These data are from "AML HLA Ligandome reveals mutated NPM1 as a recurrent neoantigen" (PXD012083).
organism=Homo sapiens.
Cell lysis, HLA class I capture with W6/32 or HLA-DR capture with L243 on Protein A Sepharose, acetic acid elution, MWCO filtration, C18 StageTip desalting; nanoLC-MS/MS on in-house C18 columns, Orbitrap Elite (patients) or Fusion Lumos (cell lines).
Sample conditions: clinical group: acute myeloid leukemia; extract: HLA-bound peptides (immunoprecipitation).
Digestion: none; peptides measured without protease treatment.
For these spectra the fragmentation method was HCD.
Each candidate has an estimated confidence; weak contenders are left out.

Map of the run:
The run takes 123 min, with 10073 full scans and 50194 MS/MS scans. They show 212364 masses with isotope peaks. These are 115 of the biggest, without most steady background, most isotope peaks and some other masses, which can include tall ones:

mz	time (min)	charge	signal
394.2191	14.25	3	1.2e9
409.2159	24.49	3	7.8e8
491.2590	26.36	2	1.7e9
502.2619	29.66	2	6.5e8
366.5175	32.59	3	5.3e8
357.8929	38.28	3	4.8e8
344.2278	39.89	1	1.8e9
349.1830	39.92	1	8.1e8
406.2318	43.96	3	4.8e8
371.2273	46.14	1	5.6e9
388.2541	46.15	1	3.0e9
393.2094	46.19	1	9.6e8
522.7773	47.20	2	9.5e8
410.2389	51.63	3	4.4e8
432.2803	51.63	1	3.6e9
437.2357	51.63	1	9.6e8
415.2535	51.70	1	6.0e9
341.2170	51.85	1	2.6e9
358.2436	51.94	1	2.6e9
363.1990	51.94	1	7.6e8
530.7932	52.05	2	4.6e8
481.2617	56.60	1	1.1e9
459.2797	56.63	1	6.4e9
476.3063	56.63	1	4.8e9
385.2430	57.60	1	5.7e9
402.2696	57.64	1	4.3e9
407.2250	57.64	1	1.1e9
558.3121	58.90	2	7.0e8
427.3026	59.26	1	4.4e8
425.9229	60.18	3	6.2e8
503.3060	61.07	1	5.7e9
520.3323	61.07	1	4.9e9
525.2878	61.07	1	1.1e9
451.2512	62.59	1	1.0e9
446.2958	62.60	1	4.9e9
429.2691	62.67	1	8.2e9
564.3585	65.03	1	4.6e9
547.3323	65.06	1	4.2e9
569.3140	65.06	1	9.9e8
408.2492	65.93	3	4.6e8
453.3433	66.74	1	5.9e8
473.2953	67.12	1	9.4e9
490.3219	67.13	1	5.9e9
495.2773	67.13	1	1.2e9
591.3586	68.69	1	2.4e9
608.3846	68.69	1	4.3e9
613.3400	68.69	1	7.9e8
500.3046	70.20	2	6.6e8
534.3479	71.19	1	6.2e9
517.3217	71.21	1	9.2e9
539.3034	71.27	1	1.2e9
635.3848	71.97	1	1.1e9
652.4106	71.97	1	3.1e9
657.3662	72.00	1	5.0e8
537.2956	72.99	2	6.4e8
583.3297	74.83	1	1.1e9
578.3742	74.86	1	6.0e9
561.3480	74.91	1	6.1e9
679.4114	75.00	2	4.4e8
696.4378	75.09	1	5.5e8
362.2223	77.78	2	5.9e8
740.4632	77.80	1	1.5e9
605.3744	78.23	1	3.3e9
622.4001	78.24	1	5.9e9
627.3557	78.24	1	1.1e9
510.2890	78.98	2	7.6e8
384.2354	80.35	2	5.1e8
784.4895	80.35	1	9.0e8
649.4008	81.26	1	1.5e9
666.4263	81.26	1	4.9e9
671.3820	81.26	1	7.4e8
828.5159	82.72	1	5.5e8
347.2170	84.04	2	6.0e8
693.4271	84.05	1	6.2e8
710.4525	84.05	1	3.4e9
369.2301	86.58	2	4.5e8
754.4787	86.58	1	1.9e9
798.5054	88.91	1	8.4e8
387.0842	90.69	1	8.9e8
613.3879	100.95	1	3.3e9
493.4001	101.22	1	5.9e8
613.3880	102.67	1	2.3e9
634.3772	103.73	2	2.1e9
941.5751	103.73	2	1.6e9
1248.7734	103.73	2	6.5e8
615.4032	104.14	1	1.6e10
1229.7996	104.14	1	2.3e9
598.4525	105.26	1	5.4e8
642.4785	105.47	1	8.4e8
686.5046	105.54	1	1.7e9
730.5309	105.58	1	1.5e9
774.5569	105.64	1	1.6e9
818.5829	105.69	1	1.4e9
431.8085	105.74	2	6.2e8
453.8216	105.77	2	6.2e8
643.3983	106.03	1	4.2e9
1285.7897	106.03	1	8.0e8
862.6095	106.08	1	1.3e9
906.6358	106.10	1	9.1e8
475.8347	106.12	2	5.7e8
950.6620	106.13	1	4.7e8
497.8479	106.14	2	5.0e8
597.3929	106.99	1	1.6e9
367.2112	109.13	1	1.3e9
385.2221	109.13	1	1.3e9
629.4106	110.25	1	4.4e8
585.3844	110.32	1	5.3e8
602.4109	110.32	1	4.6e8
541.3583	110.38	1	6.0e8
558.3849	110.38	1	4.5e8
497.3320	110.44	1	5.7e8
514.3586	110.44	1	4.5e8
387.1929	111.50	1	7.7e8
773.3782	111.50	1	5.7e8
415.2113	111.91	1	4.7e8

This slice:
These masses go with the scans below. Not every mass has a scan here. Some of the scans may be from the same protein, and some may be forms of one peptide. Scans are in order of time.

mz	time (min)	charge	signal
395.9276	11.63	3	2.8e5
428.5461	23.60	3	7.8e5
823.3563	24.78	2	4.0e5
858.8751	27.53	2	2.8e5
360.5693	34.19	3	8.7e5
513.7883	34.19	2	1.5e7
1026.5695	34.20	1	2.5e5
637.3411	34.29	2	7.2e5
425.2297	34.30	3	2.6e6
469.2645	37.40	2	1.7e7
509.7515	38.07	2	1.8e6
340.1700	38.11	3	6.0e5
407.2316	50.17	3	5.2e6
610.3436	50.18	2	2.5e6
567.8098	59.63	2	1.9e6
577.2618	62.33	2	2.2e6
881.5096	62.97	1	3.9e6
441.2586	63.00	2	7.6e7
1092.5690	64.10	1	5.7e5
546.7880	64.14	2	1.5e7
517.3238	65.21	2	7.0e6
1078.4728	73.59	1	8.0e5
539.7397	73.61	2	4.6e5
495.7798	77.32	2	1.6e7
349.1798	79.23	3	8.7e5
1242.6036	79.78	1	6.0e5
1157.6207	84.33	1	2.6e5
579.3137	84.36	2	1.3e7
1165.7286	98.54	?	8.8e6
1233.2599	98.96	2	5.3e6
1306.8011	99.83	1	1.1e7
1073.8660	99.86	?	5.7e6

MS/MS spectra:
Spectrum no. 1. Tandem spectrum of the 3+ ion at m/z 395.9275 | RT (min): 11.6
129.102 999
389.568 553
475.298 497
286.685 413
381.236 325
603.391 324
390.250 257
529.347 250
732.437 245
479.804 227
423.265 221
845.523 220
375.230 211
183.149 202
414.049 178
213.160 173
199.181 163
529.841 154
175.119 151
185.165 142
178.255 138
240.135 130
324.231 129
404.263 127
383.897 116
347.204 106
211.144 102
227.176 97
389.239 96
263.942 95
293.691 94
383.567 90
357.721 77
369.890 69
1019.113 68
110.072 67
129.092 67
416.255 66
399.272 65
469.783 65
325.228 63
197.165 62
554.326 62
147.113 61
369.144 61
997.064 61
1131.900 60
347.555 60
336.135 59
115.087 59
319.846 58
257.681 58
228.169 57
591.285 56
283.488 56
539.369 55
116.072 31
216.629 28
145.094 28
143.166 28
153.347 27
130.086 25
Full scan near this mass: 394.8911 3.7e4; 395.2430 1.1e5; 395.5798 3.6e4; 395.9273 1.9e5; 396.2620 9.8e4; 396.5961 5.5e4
Putative peptide: KVLLEKATRK, 99%
From: Calcyclin-binding protein (CACYBP, Q9HB71)
Marked peaks: 147.113 (y1 +K); 404.263 (y3 +TR); 475.298 (y4 +A); 603.391 (y5 +K); 732.437 (y6 +E); 845.523 (y7 +L); 423.265 (y7 2+); 479.804 (y8 2+ +L); 529.347 (y9 2+ +V); 228.169 (b2 +KV); 129.102 (y1-H2O); 130.086 (y1-NH3); 293.691 (y5-NH3 2+); 357.721 (y6-H2O 2+); 211.144 (b2-NH3); 324.231 (b3-NH3); 390.250 (precursor-NH3 3+)

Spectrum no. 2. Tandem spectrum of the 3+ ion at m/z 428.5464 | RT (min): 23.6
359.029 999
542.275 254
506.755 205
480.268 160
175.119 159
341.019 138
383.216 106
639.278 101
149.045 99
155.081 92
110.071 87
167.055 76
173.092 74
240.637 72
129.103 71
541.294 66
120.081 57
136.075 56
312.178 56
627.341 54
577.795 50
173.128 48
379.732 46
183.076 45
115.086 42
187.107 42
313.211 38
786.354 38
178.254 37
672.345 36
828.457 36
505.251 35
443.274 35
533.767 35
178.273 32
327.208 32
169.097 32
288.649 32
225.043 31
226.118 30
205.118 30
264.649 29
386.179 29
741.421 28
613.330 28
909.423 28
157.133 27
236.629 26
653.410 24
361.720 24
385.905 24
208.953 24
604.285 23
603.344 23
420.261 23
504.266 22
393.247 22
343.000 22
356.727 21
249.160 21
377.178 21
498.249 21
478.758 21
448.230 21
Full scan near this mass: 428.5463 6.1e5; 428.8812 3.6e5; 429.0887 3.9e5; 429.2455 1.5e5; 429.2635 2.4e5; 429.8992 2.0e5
Putative peptide: EAAGGRDFPAHR, 99%
From: Kelch-like protein 21 (KLHL21, Q9UJP4)
Marked peaks: 175.119 (y1 +R); 312.178 (y2 +H); 383.216 (y3 +A); 480.268 (y4 +P); 240.637 (y4 2+); 627.341 (y5 +F); 506.755 (y9 2+); 577.795 (y11 2+ +AA); 542.275 (b6); 498.249 (y9-NH3 2+); 533.767 (y10-NH3 2+); 183.076 (b2-H2O); 639.278 (b7-H2O); 786.354 (b8-H2O); 173.092 (a2); 386.179 (internal GGRD); 110.071 (imm. H); 120.081 (imm. F)

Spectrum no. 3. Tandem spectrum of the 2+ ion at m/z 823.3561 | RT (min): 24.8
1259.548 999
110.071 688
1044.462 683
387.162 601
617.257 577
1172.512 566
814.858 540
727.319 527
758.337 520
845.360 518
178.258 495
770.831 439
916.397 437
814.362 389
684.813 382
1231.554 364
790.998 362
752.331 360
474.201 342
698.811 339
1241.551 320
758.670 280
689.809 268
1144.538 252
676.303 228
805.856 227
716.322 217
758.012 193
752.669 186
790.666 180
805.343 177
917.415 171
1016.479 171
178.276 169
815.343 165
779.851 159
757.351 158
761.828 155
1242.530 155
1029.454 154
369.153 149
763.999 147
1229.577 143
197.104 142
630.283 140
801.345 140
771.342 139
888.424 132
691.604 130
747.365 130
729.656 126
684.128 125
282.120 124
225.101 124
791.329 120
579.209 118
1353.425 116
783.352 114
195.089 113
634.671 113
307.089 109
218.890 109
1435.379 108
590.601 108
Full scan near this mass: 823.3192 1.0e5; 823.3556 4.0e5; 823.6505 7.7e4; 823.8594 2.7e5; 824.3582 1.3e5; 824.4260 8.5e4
Putative peptide: [+42.0106]-SRESDVEAQQSHGSS, 99%
From: Serine/threonine-protein kinase Chk2 (CHEK2, O96017)
Marked peaks: 387.162 (y4); 474.201 (y5 +S); 801.345 (y8 +AQQ); 1029.454 (y10 +VE); 617.257 (b5); 716.322 (b6 +V); 845.360 (b7 +E); 916.397 (b8 +A); 1044.462 (b9 +Q); 1172.512 (b10 +Q); 1259.548 (b11 +S); 630.283 (b11 2+); 698.811 (b12 2+ +H); 727.319 (b13 2+ +G); 770.831 (b14 2+ +S); 369.153 (y4-H2O); 783.352 (y8-H2O); 1241.551 (b11-H2O); 1242.530 (b11-NH3); 689.809 (b12-H2O 2+); 761.828 (b14-H2O 2+); 1231.554 (a11); 814.362 (precursor-H2O 2+); 814.858 (precursor-NH3 2+); 195.089 (internal HG); 282.120 (internal SHG); 110.071 (imm. H)

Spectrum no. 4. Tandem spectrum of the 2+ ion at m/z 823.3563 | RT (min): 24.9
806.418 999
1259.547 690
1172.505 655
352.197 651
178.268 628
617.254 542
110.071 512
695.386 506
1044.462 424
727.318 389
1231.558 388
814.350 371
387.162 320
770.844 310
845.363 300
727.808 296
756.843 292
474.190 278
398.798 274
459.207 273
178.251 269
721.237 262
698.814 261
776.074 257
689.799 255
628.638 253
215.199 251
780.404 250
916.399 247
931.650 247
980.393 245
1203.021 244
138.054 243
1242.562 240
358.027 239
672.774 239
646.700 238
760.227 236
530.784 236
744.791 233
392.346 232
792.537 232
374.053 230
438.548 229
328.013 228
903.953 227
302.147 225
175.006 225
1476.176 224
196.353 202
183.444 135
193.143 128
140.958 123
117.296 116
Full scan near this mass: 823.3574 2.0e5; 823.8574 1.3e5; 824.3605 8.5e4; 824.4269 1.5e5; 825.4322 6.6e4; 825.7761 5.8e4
Same precursor as scan 3 and at about the same time. Shared peaks include scan 3's b9, b10, b11, b12 2+, b13 2+, b14 2+, y4 and y5.
Putative peptide: [+42.0106]-SRESDVEAQQSHGSS, 99%
From: Serine/threonine-protein kinase Chk2 (CHEK2, O96017)
Marked peaks: 387.162 (y4); 474.190 (y5 +S); 617.254 (b5); 845.363 (b7 +VE); 916.399 (b8 +A); 1044.462 (b9 +Q); 1172.505 (b10 +Q); 1259.547 (b11 +S); 698.814 (b12 2+ +H); 727.318 (b13 2+ +G); 770.844 (b14 2+ +S); 689.799 (b12-H2O 2+); 1231.558 (a11); 814.350 (precursor-H2O 2+); 110.071 (imm. H)

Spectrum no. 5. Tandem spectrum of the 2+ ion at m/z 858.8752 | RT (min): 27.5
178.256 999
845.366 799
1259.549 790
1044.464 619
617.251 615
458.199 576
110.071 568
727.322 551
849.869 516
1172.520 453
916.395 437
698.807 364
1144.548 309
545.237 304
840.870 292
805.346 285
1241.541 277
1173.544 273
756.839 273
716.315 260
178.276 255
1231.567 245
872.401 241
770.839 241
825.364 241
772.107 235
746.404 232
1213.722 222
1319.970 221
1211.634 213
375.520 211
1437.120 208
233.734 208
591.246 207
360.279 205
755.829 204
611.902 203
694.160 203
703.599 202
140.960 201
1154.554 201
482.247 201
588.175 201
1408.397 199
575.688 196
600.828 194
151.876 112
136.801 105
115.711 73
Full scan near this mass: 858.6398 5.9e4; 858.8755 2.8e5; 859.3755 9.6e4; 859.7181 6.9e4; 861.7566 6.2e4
Relative to scan 4, this peptide measures about 71.04 Da heavier. Shared peaks include that scan's b7, b8, b9, b10, b11, b12 2+, b13 2+ and b14 2+. Moved by the same mass: scan 4's y4 to 458.199 (y5 here), y5 to 545.237 (y6 here).
Putative peptide: [+42.0106]-SRESDVEAQQSHGSSA, 99%
From: Serine/threonine-protein kinase Chk2 (CHEK2, O96017)
Marked peaks: 458.199 (y5); 545.237 (y6 +S); 872.401 (y9 +AQQ); 617.251 (b5); 716.315 (b6 +V); 845.366 (b7 +E); 916.395 (b8 +A); 1044.464 (b9 +Q); 1172.520 (b10 +Q); 1259.549 (b11 +S); 698.807 (b12 2+ +H); 727.322 (b13 2+ +G); 770.839 (b14 2+ +S); 1241.541 (b11-H2O); 805.346 (b15-H2O 2+); 849.869 (precursor-H2O 2+); 110.071 (imm. H)

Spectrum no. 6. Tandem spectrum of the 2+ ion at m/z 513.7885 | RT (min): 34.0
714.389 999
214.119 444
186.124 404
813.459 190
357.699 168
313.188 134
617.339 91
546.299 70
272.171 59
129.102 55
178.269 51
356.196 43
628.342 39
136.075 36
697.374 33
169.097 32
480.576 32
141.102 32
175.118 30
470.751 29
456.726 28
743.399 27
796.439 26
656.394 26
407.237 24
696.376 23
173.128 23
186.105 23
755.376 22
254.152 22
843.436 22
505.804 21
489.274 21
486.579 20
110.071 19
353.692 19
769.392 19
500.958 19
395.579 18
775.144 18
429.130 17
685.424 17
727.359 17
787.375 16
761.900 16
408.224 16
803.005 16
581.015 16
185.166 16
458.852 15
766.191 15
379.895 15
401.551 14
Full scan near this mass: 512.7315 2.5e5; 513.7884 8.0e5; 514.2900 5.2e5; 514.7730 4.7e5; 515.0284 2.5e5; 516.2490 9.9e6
Putative peptide: NVVPAGTVNR, 99%
From: Serine/threonine-protein kinase LATS1 (LATS1, O95835)
Marked peaks: 175.118 (y1 +R); 489.274 (y4 +TVN); 546.299 (y5 +G); 617.339 (y6 +A); 714.389 (y7 +P); 357.699 (y7 2+); 813.459 (y8 +V); 407.237 (y8 2+); 214.119 (b2 +NV); 313.188 (b3 +V); 696.376 (y7-H2O); 796.439 (y8-NH3); 186.124 (a2); 141.102 (internal PA-CO); 169.097 (internal PA)

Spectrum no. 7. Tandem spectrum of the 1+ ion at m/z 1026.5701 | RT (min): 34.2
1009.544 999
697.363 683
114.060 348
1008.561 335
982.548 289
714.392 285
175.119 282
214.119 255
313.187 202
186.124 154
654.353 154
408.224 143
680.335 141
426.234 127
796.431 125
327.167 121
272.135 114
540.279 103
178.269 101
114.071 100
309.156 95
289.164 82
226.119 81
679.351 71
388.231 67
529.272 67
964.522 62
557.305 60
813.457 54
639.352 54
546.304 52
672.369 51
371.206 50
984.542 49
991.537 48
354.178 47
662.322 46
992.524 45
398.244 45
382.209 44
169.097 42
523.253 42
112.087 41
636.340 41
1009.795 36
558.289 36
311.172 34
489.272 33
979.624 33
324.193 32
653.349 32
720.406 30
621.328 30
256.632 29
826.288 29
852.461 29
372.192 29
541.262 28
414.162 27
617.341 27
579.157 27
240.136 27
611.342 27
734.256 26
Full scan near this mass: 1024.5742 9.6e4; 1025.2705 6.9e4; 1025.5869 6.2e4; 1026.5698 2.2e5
The same neutral mass as scan 6, in a different charge state and at about the same time. The peaks in common include scan 6's b2, b3, y1, y4, y5, y6, y7 and y8.
Putative peptide: NVVPAGTVNR, 99%
From: Serine/threonine-protein kinase LATS1 (LATS1, O95835)
Marked peaks: 175.119 (y1 +R); 289.164 (y2 +N); 388.231 (y3 +V); 489.272 (y4 +T); 546.304 (y5 +G); 617.341 (y6 +A); 714.392 (y7 +P); 813.457 (y8 +V); 214.119 (b2 +NV); 313.187 (b3 +V); 639.352 (b7); 852.461 (b9 +VN); 529.272 (y5-NH3); 697.363 (y7-NH3); 796.431 (y8-NH3); 621.328 (b7-H2O); 720.406 (b8-H2O); 186.124 (a2); 1008.561 (precursor-H2O); 1009.544 (precursor-NH3); 169.097 (internal PA); 226.119 (internal PAG); 327.167 (internal PAGT); 426.234 (internal PAGTV); 540.279 (internal PAGTVN); 112.087 (imm. R-NH3)

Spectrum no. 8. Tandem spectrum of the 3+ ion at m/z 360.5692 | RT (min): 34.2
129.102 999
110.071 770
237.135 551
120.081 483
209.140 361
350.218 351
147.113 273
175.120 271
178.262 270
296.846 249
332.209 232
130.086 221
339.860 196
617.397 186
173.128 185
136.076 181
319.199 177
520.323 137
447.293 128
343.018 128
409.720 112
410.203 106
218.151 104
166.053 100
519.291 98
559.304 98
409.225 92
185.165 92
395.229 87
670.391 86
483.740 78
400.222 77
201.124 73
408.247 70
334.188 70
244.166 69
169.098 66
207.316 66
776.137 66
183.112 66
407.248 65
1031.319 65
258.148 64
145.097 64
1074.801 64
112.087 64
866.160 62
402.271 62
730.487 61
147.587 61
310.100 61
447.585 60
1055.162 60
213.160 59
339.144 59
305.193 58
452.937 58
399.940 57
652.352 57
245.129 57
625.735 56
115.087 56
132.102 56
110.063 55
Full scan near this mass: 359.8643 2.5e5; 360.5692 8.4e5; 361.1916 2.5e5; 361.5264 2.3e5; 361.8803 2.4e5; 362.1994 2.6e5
Putative peptide: HVIIGLKTAK, 99%
From: RuvB-like 1 (RUVBL1, Q9Y265)
Marked peaks: 147.113 (y1 +K); 218.151 (y2 +A); 319.199 (y3 +T); 447.293 (y4 +K); 617.397 (y6 +GL); 730.487 (y7 +I); 244.166 (y7 3+); 237.135 (b2 +HV); 350.218 (b3 +I); 520.323 (b5 +IG); 129.102 (y1-H2O); 130.086 (y1-NH3); 201.124 (y2-NH3); 332.209 (b3-H2O); 209.140 (a2); 110.071 (imm. H)

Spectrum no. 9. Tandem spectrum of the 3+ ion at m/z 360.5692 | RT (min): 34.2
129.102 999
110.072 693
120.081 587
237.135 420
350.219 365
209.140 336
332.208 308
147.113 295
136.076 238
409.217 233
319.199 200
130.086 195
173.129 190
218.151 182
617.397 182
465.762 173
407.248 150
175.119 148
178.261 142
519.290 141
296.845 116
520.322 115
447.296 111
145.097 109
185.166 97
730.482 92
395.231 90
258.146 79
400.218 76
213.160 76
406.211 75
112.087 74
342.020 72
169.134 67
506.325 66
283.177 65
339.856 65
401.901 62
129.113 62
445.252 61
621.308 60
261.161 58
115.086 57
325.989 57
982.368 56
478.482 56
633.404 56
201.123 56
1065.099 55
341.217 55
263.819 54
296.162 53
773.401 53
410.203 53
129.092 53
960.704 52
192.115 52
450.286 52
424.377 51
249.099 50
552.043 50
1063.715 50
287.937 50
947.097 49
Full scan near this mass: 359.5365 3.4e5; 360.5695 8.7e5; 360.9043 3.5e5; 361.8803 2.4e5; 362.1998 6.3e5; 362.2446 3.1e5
The same precursor as scan 8 and at about the same time. Recurring here: that scan's b3, b5, y1, y2, y3, y4, y6 and y7.
Putative peptide: HVIIGLKTAK, 99%
From: RuvB-like 1 (RUVBL1, Q9Y265)
Marked peaks: 147.113 (y1 +K); 218.151 (y2 +A); 319.199 (y3 +T); 447.296 (y4 +K); 617.397 (y6 +GL); 730.482 (y7 +I); 237.135 (b2 +HV); 350.219 (b3 +I); 520.322 (b5 +IG); 633.404 (b6 +L); 129.102 (y1-H2O); 130.086 (y1-NH3); 201.123 (y2-NH3); 332.208 (b3-H2O); 209.140 (a2); 110.072 (imm. H)

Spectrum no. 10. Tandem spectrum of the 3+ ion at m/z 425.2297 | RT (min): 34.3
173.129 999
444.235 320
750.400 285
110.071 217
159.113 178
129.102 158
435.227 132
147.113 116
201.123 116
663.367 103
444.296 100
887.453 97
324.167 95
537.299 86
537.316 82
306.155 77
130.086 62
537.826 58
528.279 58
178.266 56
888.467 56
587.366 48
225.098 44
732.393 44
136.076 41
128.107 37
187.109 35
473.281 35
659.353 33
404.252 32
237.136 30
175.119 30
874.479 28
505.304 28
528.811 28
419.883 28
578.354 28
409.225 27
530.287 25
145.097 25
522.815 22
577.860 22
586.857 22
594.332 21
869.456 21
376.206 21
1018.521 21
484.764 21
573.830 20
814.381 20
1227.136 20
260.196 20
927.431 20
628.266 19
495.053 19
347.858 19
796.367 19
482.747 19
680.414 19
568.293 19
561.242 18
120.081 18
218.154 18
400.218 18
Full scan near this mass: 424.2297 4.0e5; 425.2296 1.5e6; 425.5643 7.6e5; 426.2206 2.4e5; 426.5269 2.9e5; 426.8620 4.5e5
Putative peptide: SLSVHSGTTGSLK, 99%
From: Serine/threonine/tyrosine-interacting protein (STYX, Q8WUJ0)
Marked peaks: 147.113 (y1 +K); 260.196 (y2 +L); 404.252 (y4 +GS); 505.304 (y5 +T); 663.367 (y7 +GT); 750.400 (y8 +S); 887.453 (y9 +H); 444.235 (y9 2+); 201.123 (b2 +SL); 306.155 (b6 2+); 129.102 (y1-H2O); 130.086 (y1-NH3); 732.393 (y8-H2O); 869.456 (y9-H2O); 435.227 (y9-H2O 2+); 484.764 (y10-H2O 2+); 528.279 (y11-H2O 2+); 173.129 (a2); 159.113 (internal SV-CO); 187.109 (internal SV); 225.098 (internal HS); 237.136 (internal VH); 324.167 (internal SVH); 110.071 (imm. H)

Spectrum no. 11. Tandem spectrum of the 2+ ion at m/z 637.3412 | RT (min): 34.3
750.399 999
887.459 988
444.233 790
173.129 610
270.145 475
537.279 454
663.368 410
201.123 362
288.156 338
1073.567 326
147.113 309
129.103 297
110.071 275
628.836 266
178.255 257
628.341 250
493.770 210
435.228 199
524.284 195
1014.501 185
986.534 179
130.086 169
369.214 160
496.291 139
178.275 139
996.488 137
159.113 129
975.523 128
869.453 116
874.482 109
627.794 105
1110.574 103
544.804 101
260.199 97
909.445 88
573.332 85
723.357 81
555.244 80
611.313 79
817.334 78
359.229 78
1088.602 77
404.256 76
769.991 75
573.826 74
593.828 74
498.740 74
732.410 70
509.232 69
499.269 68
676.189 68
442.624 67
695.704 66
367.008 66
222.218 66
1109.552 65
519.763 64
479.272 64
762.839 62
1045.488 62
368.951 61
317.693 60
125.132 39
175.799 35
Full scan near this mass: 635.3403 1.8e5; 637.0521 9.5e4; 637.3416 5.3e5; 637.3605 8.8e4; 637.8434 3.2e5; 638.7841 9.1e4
Same neutral mass as scan 10, at another charge and at about the same time. Recurring here: scan 10's b2, y1, y2, y4, y7, y8, y9 and y9 2+.
Putative peptide: SLSVHSGTTGSLK, 99%
From: Serine/threonine/tyrosine-interacting protein (STYX, Q8WUJ0)
Marked peaks: 147.113 (y1 +K); 260.199 (y2 +L); 404.256 (y4 +GS); 663.368 (y7 +GTT); 750.399 (y8 +S); 887.459 (y9 +H); 444.233 (y9 2+); 986.534 (y10 +V); 493.770 (y10 2+); 1073.567 (y11 +S); 537.279 (y11 2+); 593.828 (y12 2+ +L); 201.123 (b2 +SL); 288.156 (b3 +S); 524.284 (b5 +VH); 611.313 (b6 +S); 1014.501 (b11); 129.103 (y1-H2O); 130.086 (y1-NH3); 869.453 (y9-H2O); 435.228 (y9-H2O 2+); 270.145 (b3-H2O); 369.214 (b4-H2O); 909.445 (b10-H2O); 996.488 (b11-H2O); 498.740 (b11-H2O 2+); 1109.552 (b12-H2O); 173.129 (a2); 496.291 (a5); 628.341 (precursor-H2O 2+); 628.836 (precursor-NH3 2+); 110.071 (imm. H)

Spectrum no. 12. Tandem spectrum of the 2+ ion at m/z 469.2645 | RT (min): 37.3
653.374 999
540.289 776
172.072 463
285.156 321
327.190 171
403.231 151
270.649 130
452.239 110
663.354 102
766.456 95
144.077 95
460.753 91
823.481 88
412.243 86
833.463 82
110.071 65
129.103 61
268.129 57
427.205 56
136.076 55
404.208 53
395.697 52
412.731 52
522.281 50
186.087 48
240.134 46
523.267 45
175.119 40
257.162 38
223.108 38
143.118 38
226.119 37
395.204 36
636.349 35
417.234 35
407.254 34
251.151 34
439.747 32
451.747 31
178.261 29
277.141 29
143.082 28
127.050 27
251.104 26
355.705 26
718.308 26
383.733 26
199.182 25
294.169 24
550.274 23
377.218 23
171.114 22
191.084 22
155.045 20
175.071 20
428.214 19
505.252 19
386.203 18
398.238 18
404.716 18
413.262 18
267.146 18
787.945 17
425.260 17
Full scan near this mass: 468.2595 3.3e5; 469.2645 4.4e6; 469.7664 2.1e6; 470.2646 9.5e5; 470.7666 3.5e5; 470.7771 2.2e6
Putative peptide: NGIIHRDL, 98%
From: Serine/threonine-protein kinase Chk2 (CHEK2, O96017)
Marked peaks: 403.231 (y3 +RDL); 540.289 (y4 +H); 270.649 (y4 2+); 653.374 (y5 +I); 327.190 (y5 2+); 766.456 (y6 +I); 383.733 (y6 2+); 823.481 (y7 +G); 412.243 (y7 2+); 172.072 (b2 +NG); 285.156 (b3 +I); 398.238 (b4 +I); 386.203 (y3-NH3); 522.281 (y4-H2O); 523.267 (y4-NH3); 636.349 (y5-NH3); 155.045 (b2-NH3); 267.146 (b3-H2O); 268.129 (b3-NH3); 395.204 (b7-NH3 2+); 144.077 (a2); 257.162 (a3); 460.753 (precursor-NH3 2+); 143.118 (internal GI-CO); 171.114 (internal GI); 251.151 (internal IH); 294.169 (internal HR); 407.254 (internal IHR); 110.071 (imm. H)

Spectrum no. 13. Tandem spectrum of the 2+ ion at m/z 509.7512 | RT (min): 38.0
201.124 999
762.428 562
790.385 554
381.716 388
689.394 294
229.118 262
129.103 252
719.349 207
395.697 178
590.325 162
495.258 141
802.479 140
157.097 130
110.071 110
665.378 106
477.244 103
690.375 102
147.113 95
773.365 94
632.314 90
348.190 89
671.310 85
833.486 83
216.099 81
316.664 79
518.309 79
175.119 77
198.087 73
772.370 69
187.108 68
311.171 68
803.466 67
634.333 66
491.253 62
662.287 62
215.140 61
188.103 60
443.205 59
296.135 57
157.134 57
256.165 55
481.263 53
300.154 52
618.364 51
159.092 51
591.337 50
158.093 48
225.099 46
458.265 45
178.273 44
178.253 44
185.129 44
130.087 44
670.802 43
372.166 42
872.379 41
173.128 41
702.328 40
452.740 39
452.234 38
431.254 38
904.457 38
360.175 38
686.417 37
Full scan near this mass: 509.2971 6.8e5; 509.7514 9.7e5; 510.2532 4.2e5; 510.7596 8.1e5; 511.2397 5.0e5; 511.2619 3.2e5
Putative peptide: DIASHFSNK, 99%
From: Activity-dependent neuroprotector homeobox protein (ADNP, Q9H2P0)
Marked peaks: 147.113 (y1 +K); 348.190 (y3 +SN); 495.258 (y4 +F); 632.314 (y5 +H); 316.664 (y5 2+); 719.349 (y6 +S); 360.175 (y6 2+); 790.385 (y7 +A); 395.697 (y7 2+); 452.234 (y8 2+ +I); 229.118 (b2 +DI); 300.154 (b3 +A); 671.310 (b6 +SHF); 872.379 (b8 +SN); 129.103 (y1-H2O); 130.087 (y1-NH3); 477.244 (y4-H2O); 702.328 (y6-NH3); 772.370 (y7-H2O); 773.365 (y7-NH3); 201.124 (a2); 157.134 (internal IA-CO); 185.129 (internal IA); 225.099 (internal SH); 296.135 (internal ASH); 372.166 (internal SHF); 443.205 (internal ASHF); 110.071 (imm. H); 452.740 (y8 2+ isotope)

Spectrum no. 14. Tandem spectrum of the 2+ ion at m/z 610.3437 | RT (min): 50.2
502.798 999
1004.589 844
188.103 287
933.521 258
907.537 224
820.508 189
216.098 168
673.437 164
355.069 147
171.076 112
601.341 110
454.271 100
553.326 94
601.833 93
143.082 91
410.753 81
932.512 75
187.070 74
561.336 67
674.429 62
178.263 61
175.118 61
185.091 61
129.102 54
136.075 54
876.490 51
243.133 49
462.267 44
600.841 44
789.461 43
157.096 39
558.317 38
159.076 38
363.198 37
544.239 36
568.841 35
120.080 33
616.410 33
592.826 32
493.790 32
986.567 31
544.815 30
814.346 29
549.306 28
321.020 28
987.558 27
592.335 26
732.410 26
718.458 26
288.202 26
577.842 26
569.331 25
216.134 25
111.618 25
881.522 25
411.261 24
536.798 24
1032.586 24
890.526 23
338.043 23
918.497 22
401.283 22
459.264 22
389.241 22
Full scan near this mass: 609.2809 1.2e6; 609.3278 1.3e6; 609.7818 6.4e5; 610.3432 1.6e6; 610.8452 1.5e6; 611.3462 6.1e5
Putative peptide: NTPSFGSKIIR, 99%
From: DNA polymerase delta subunit 2 (POLD2, P49005)
Marked peaks: 175.118 (y1 +R); 288.202 (y2 +I); 401.283 (y3 +I); 616.410 (y5 +SK); 673.437 (y6 +G); 820.508 (y7 +F); 410.753 (y7 2+); 907.537 (y8 +S); 454.271 (y8 2+); 1004.589 (y9 +P); 502.798 (y9 2+); 553.326 (y10 2+ +T); 216.098 (b2 +NT); 986.567 (y9-H2O); 987.558 (y9-NH3); 493.790 (y9-H2O 2+); 544.815 (y10-NH3 2+); 188.103 (a2); 601.341 (precursor-H2O 2+); 601.833 (precursor-NH3 2+); 157.096 (internal PS-CO); 185.091 (internal PS); 216.134 (internal SK); 120.080 (imm. F)
Apparently also in the isolation window: DAVGSNIVVSTR/2 at m/z 609.33, with 187.070 (b2); 363.198 (y3); 462.267 (y4); 544.239 (b6); 561.336 (y5); 932.512 (y9)

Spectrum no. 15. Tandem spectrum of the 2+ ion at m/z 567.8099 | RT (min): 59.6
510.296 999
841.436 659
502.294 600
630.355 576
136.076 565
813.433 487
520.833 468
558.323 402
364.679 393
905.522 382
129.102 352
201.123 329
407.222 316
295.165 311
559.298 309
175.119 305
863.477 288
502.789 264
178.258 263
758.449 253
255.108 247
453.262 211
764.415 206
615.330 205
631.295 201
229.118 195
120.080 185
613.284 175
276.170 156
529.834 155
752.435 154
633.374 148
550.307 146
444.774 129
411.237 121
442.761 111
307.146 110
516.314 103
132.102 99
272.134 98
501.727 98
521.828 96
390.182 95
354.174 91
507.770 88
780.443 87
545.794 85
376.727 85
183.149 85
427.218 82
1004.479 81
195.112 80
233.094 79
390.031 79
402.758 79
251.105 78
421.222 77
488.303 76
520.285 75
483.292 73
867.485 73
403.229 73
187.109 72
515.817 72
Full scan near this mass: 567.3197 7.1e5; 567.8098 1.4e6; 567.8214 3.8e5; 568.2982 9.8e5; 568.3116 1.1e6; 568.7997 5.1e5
Putative peptide: DRVMIIRTM, 99%
From: RuvB-like 1 (RUVBL1, Q9Y265)
Marked peaks: 251.105 (y2 +TM); 520.285 (y4 +IR); 633.374 (y5 +I); 764.415 (y6 +M); 863.477 (y7 +V); 510.296 (y8 2+ +R); 272.134 (b2 +DR); 615.330 (b5 +VMI); 442.761 (b7 2+ +IR); 233.094 (y2-H2O); 390.182 (y3-NH3); 255.108 (b2-NH3); 354.174 (b3-NH3); 867.485 (b7-NH3); 559.298 (precursor-NH3 2+)

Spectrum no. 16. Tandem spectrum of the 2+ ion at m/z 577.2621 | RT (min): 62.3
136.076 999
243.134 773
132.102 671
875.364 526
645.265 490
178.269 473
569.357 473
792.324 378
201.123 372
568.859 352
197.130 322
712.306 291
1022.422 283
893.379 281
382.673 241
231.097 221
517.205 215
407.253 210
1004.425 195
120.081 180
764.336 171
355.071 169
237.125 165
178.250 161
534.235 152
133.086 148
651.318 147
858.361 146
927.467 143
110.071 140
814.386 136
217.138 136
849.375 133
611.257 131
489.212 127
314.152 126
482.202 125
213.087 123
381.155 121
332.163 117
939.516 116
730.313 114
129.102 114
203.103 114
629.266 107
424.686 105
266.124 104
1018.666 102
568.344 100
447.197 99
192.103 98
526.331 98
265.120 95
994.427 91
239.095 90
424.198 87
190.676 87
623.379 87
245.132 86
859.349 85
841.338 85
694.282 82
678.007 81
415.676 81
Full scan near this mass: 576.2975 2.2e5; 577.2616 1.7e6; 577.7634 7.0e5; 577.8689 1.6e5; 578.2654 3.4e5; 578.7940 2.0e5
Putative peptide: YTDHQFTEL, 99%
From: Citrate synthase, mitochondrial (CS, O75390)
Marked peaks: 132.102 (y1 +L); 265.120 (b2 +YT); 517.205 (b4 +DH); 645.265 (b5 +Q); 893.379 (b7 +FT); 447.197 (b7 2+); 1022.422 (b8 +E); 243.134 (y2-H2O); 875.364 (b7-H2O); 237.125 (a2); 489.212 (a4); 994.427 (a8); 203.103 (internal TE-CO); 213.087 (internal TE-H2O); 231.097 (internal TE); 266.124 (internal HQ); 381.155 (internal DHQ); 482.202 (internal TDHQ); 110.071 (imm. H); 120.081 (imm. F); 136.076 (imm. Y)

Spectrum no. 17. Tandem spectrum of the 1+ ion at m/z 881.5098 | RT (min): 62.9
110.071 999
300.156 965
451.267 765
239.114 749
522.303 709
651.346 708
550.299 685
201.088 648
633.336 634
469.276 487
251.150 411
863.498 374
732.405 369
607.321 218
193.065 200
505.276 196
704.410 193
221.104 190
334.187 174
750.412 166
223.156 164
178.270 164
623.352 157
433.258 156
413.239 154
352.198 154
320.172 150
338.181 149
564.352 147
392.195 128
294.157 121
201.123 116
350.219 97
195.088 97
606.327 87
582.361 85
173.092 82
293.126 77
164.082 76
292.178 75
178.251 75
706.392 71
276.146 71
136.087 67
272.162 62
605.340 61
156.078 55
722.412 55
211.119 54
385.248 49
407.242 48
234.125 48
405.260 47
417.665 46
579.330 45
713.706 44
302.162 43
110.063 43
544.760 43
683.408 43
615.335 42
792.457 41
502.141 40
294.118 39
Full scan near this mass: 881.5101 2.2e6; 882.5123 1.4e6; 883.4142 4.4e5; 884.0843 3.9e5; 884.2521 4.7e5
Putative peptide: AEVLHTVL, 90% / THLVAEVI, 5%
From: Cytoplasmic tRNA 2-thiolation protein 1 (CTU1, Q7Z7A3)
Marked peaks for the leading candidate: 469.276 (y4); 582.361 (y5 +L); 201.088 (b2 +AE); 300.156 (b3 +V); 413.239 (b4 +L); 550.299 (b5 +H); 651.346 (b6 +T); 750.412 (b7 +V); 451.267 (y4-H2O); 564.352 (y5-H2O); 792.457 (y7-H2O); 633.336 (b6-H2O); 732.405 (b7-H2O); 173.092 (a2); 272.162 (a3); 522.303 (a5); 623.352 (a6); 863.498 (precursor-H2O); 201.123 (internal TV); 211.119 (internal HT-CO); 221.104 (internal HT-H2O); 223.156 (internal LH-CO); 239.114 (internal HT); 251.150 (internal LH); 320.172 (internal HTV-H2O); 334.187 (internal LHT-H2O); 338.181 (internal HTV); 350.219 (internal VLH); 352.198 (internal LHT); 110.071 (imm. H)

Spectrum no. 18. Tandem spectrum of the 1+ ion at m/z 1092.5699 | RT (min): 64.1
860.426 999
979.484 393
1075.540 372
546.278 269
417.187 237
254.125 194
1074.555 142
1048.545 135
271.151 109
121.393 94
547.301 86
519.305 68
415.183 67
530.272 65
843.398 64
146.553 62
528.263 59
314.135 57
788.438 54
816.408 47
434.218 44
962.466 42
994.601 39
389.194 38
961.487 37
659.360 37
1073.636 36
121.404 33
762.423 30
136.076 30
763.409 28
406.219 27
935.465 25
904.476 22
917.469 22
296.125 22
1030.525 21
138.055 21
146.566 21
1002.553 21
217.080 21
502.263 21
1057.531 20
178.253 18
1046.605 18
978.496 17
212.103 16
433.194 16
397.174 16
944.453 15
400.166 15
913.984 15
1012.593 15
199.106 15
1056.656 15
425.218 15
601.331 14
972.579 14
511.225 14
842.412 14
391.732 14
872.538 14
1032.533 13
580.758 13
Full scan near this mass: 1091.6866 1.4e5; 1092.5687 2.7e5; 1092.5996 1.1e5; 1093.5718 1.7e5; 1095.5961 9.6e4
Putative peptide: NRYLPTDTL, 99%
From: Activity-dependent neuroprotector homeobox protein (ADNP, Q9H2P0)
Marked peaks: 546.278 (y5); 659.360 (y6 +L); 271.151 (b2 +NR); 434.218 (b3 +Y); 547.301 (b4 +L); 860.426 (b7 +PTD); 961.487 (b8 +T); 528.263 (y5-H2O); 530.272 (b4-NH3); 842.412 (b7-H2O); 843.398 (b7-NH3); 944.453 (b8-NH3); 406.219 (a3); 519.305 (a4); 1074.555 (precursor-H2O); 1075.540 (precursor-NH3); 199.106 (internal PT); 217.080 (internal TD); 296.125 (internal PTD-H2O); 314.135 (internal PTD); 415.183 (internal PTDT); 136.076 (imm. Y)

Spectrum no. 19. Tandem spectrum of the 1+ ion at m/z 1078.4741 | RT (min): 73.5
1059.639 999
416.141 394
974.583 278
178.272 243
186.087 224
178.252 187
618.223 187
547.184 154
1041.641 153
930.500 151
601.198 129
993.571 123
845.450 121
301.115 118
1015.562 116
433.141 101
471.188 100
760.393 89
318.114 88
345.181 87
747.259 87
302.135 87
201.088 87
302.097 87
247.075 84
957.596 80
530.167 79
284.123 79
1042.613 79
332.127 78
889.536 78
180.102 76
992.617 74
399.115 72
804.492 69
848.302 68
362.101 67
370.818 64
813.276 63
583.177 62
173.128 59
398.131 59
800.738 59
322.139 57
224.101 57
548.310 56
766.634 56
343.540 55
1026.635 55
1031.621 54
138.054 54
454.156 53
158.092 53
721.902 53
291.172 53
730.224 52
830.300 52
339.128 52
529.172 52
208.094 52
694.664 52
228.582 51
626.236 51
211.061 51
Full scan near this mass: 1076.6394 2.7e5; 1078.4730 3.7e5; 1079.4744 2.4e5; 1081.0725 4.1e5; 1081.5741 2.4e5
Putative peptide: NADDMAETVL, 99%
From: Cytoplasmic tRNA 2-thiolation protein 1 (CTU1, Q7Z7A3)
Marked peaks: 186.087 (b2 +NA); 301.115 (b3 +D); 416.141 (b4 +D); 547.184 (b5 +M); 618.223 (b6 +A); 747.259 (b7 +E); 848.302 (b8 +T); 529.172 (b5-H2O); 601.198 (b6-NH3); 730.224 (b7-NH3); 830.300 (b8-H2O); 158.092 (a2); 284.123 (internal AET-H2O); 302.097 (internal ADD); 302.135 (internal AET); 318.114 (internal DMA); 332.127 (internal MAE); 362.101 (internal DDM); 433.141 (internal ADDM)

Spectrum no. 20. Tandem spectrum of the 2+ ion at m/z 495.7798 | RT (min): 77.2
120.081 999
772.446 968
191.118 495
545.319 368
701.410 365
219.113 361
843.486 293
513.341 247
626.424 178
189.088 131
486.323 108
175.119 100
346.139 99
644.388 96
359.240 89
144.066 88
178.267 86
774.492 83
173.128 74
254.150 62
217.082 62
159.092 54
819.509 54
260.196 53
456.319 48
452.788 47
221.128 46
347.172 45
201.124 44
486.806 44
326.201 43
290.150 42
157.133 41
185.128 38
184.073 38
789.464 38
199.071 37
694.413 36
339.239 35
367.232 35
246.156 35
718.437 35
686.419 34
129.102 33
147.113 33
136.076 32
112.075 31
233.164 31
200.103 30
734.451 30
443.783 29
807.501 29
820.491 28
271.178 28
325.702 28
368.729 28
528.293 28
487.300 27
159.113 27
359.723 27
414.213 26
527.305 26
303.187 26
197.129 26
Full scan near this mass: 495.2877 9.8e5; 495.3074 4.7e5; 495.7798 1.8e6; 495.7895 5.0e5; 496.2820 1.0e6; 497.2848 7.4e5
Putative peptide: FAAGVWLAR, 99%
From: Mitochondrial import receptor subunit TOM6 homolog (TOMM6, Q96B49)
Marked peaks: 175.119 (y1 +R); 246.156 (y2 +A); 359.240 (y3 +L); 545.319 (y4 +W); 644.388 (y5 +V); 701.410 (y6 +G); 772.446 (y7 +A); 843.486 (y8 +A); 219.113 (b2 +FA); 290.150 (b3 +A); 347.172 (b4 +G); 527.305 (y4-H2O); 528.293 (y4-NH3); 191.118 (a2); 157.133 (internal LA-CO); 185.128 (internal LA); 200.103 (internal AAG); 414.213 (internal AGVW); 120.081 (imm. F); 159.092 (imm. W)

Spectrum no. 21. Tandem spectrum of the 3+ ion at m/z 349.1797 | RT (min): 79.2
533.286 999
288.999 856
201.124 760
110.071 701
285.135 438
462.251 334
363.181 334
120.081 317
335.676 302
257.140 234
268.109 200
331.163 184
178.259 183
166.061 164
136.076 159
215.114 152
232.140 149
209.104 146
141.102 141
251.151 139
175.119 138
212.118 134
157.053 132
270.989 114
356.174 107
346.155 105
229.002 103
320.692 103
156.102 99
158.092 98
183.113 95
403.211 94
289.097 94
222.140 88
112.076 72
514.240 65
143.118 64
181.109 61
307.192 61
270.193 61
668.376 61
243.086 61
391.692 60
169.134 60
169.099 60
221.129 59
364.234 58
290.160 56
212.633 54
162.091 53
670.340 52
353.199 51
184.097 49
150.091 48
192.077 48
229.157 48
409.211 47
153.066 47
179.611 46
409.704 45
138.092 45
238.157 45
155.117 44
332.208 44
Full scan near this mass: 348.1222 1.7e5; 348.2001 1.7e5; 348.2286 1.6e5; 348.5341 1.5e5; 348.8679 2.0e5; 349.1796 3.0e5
Putative peptide: DLFHAVMGR, 99%
From: Vacuolar protein sorting-associated protein 52 homolog (VPS52, Q8N1B4)
Marked peaks: 175.119 (y1 +R); 232.140 (y2 +G); 363.181 (y3 +M); 462.251 (y4 +V); 533.286 (y5 +A); 670.340 (y6 +H); 335.676 (y6 2+); 409.211 (y7 2+ +F); 158.092 (y1-NH3); 215.114 (y2-NH3); 346.155 (y3-NH3); 201.124 (a2); 181.109 (internal HA-CO); 209.104 (internal HA); 257.140 (internal FH-CO); 285.135 (internal FH); 356.174 (internal FHA); 110.071 (imm. H); 120.081 (imm. F)

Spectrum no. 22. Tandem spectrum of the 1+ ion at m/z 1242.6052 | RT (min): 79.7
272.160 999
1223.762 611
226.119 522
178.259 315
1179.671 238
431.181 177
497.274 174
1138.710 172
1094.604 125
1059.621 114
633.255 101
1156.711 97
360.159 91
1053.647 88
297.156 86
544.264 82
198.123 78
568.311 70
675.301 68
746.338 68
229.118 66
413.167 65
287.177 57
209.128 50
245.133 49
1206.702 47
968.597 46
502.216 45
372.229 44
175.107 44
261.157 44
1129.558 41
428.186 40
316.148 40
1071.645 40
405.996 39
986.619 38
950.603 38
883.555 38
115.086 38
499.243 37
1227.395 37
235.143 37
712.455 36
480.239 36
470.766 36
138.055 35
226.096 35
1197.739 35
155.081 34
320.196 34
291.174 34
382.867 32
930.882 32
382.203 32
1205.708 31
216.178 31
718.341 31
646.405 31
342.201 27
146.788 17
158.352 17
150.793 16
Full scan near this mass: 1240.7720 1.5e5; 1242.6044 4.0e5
Putative peptide: SDIDLMAPQPGV, 99%
From: Mitochondrial import receptor subunit TOM6 homolog (TOMM6, Q96B49)
Marked peaks: 175.107 (y2 +GV); 272.160 (y3 +P); 497.274 (y5 +PQ); 568.311 (y6 +A); 316.148 (b3 +SDI); 431.181 (b4 +D); 544.264 (b5 +L); 675.301 (b6 +M); 746.338 (b7 +A); 718.341 (a7); 297.156 (internal APQ); 342.201 (internal IDL); 360.159 (internal DLM)

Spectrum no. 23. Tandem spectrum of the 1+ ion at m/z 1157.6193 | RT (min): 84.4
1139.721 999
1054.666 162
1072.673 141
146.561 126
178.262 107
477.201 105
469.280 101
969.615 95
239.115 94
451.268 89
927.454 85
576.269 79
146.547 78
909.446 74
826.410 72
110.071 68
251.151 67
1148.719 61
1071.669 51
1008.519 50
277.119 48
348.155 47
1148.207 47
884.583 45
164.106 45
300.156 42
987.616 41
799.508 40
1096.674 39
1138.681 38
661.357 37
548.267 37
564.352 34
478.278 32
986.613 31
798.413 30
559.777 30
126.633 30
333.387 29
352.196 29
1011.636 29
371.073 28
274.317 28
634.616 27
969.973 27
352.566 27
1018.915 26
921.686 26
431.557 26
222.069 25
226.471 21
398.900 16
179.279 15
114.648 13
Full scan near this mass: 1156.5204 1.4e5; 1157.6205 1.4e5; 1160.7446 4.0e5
Relative to scan 17, this peptide measures about 276.11 Da heavier. Shared peaks include scan 17's y4. Shifted by that mass: that scan's b2 to 477.201 (b4 here), b3 to 576.269 (b5 here), b5 to 826.410 (b7 here), b6 to 927.454 (b8 here).
Putative peptide: FEAEVLHTVL, 99%
From: Cytoplasmic tRNA 2-thiolation protein 1 (CTU1, Q7Z7A3)
Marked peaks: 469.280 (y4); 277.119 (b2 +FE); 348.155 (b3 +A); 477.201 (b4 +E); 576.269 (b5 +V); 826.410 (b7 +LH); 927.454 (b8 +T); 451.268 (y4-H2O); 564.352 (y5-H2O); 909.446 (b8-H2O); 1008.519 (b9-H2O); 798.413 (a7); 300.156 (internal AEV); 352.196 (internal LHT); 110.071 (imm. H)

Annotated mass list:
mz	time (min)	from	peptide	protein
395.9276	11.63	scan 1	KVLLEKATRK	CACYBP
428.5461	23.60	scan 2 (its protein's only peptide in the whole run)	EAAGGRDFPAHR	KLHL21 (rests on one peptide)
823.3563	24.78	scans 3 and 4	[+42.0106]-SRESDVEAQQSHGSS	CHEK2
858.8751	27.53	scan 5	[+42.0106]-SRESDVEAQQSHGSSA	CHEK2
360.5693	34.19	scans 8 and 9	HVIIGLKTAK	RUVBL1
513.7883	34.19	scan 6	NVVPAGTVNR	LATS1
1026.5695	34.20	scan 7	NVVPAGTVNR	LATS1
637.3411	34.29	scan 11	SLSVHSGTTGSLK	STYX
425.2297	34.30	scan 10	SLSVHSGTTGSLK	STYX
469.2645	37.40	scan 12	NGIIHRDL	CHEK2
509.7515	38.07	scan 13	DIASHFSNK	ADNP
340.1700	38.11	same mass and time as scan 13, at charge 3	DIASHFSNK	ADNP
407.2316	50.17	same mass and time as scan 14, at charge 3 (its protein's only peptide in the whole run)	NTPSFGSKIIR	POLD2 (rests on one peptide)
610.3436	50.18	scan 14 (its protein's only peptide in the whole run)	NTPSFGSKIIR	POLD2 (rests on one peptide)
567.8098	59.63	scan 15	DRVMIIRTM	RUVBL1
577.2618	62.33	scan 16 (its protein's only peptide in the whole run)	YTDHQFTEL	CS (rests on one peptide)
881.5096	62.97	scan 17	AEVLHTVL	CTU1
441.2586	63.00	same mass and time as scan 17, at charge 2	AEVLHTVL	CTU1
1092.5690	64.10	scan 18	NRYLPTDTL	ADNP
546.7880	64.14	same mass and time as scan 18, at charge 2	NRYLPTDTL	ADNP
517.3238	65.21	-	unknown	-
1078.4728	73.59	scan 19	NADDMAETVL	CTU1
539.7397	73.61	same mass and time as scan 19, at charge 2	NADDMAETVL	CTU1
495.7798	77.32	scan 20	FAAGVWLAR	TOMM6
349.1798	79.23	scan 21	DLFHAVMGR	VPS52
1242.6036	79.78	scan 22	SDIDLMAPQPGV	TOMM6
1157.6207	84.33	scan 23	FEAEVLHTVL	CTU1
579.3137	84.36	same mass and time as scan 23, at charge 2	FEAEVLHTVL	CTU1
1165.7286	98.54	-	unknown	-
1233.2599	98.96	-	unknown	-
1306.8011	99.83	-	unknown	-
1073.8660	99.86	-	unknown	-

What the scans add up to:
- Scans 3, 4, 5 and 12: 3 peptides of Serine/threonine-protein kinase Chk2 (CHEK2, O96017). These scans cover residues 2-17 and 341-348 of its 543 residues.
- Scans 8, 9 and 15: 2 peptides of RuvB-like 1 (RUVBL1, Q9Y265). These scans cover residues 156-165 and 356-364 of its 456 residues.
- Scans 13 and 18: 2 peptides of Activity-dependent neuroprotector homeobox protein (ADNP, Q9H2P0). These scans cover residues 495-503 and 799-807 of its 1102 residues.
- Scans 17, 19 and 23: 3 peptides of Cytoplasmic tRNA 2-thiolation protein 1 (CTU1, Q7Z7A3). These scans cover residues 34-43 and 172-181 of its 348 residues.
- Scans 20 and 22: 2 peptides of Mitochondrial import receptor subunit TOM6 homolog (TOMM6, Q96B49). These scans cover residues 52-60 and 63-74 of its 74 residues.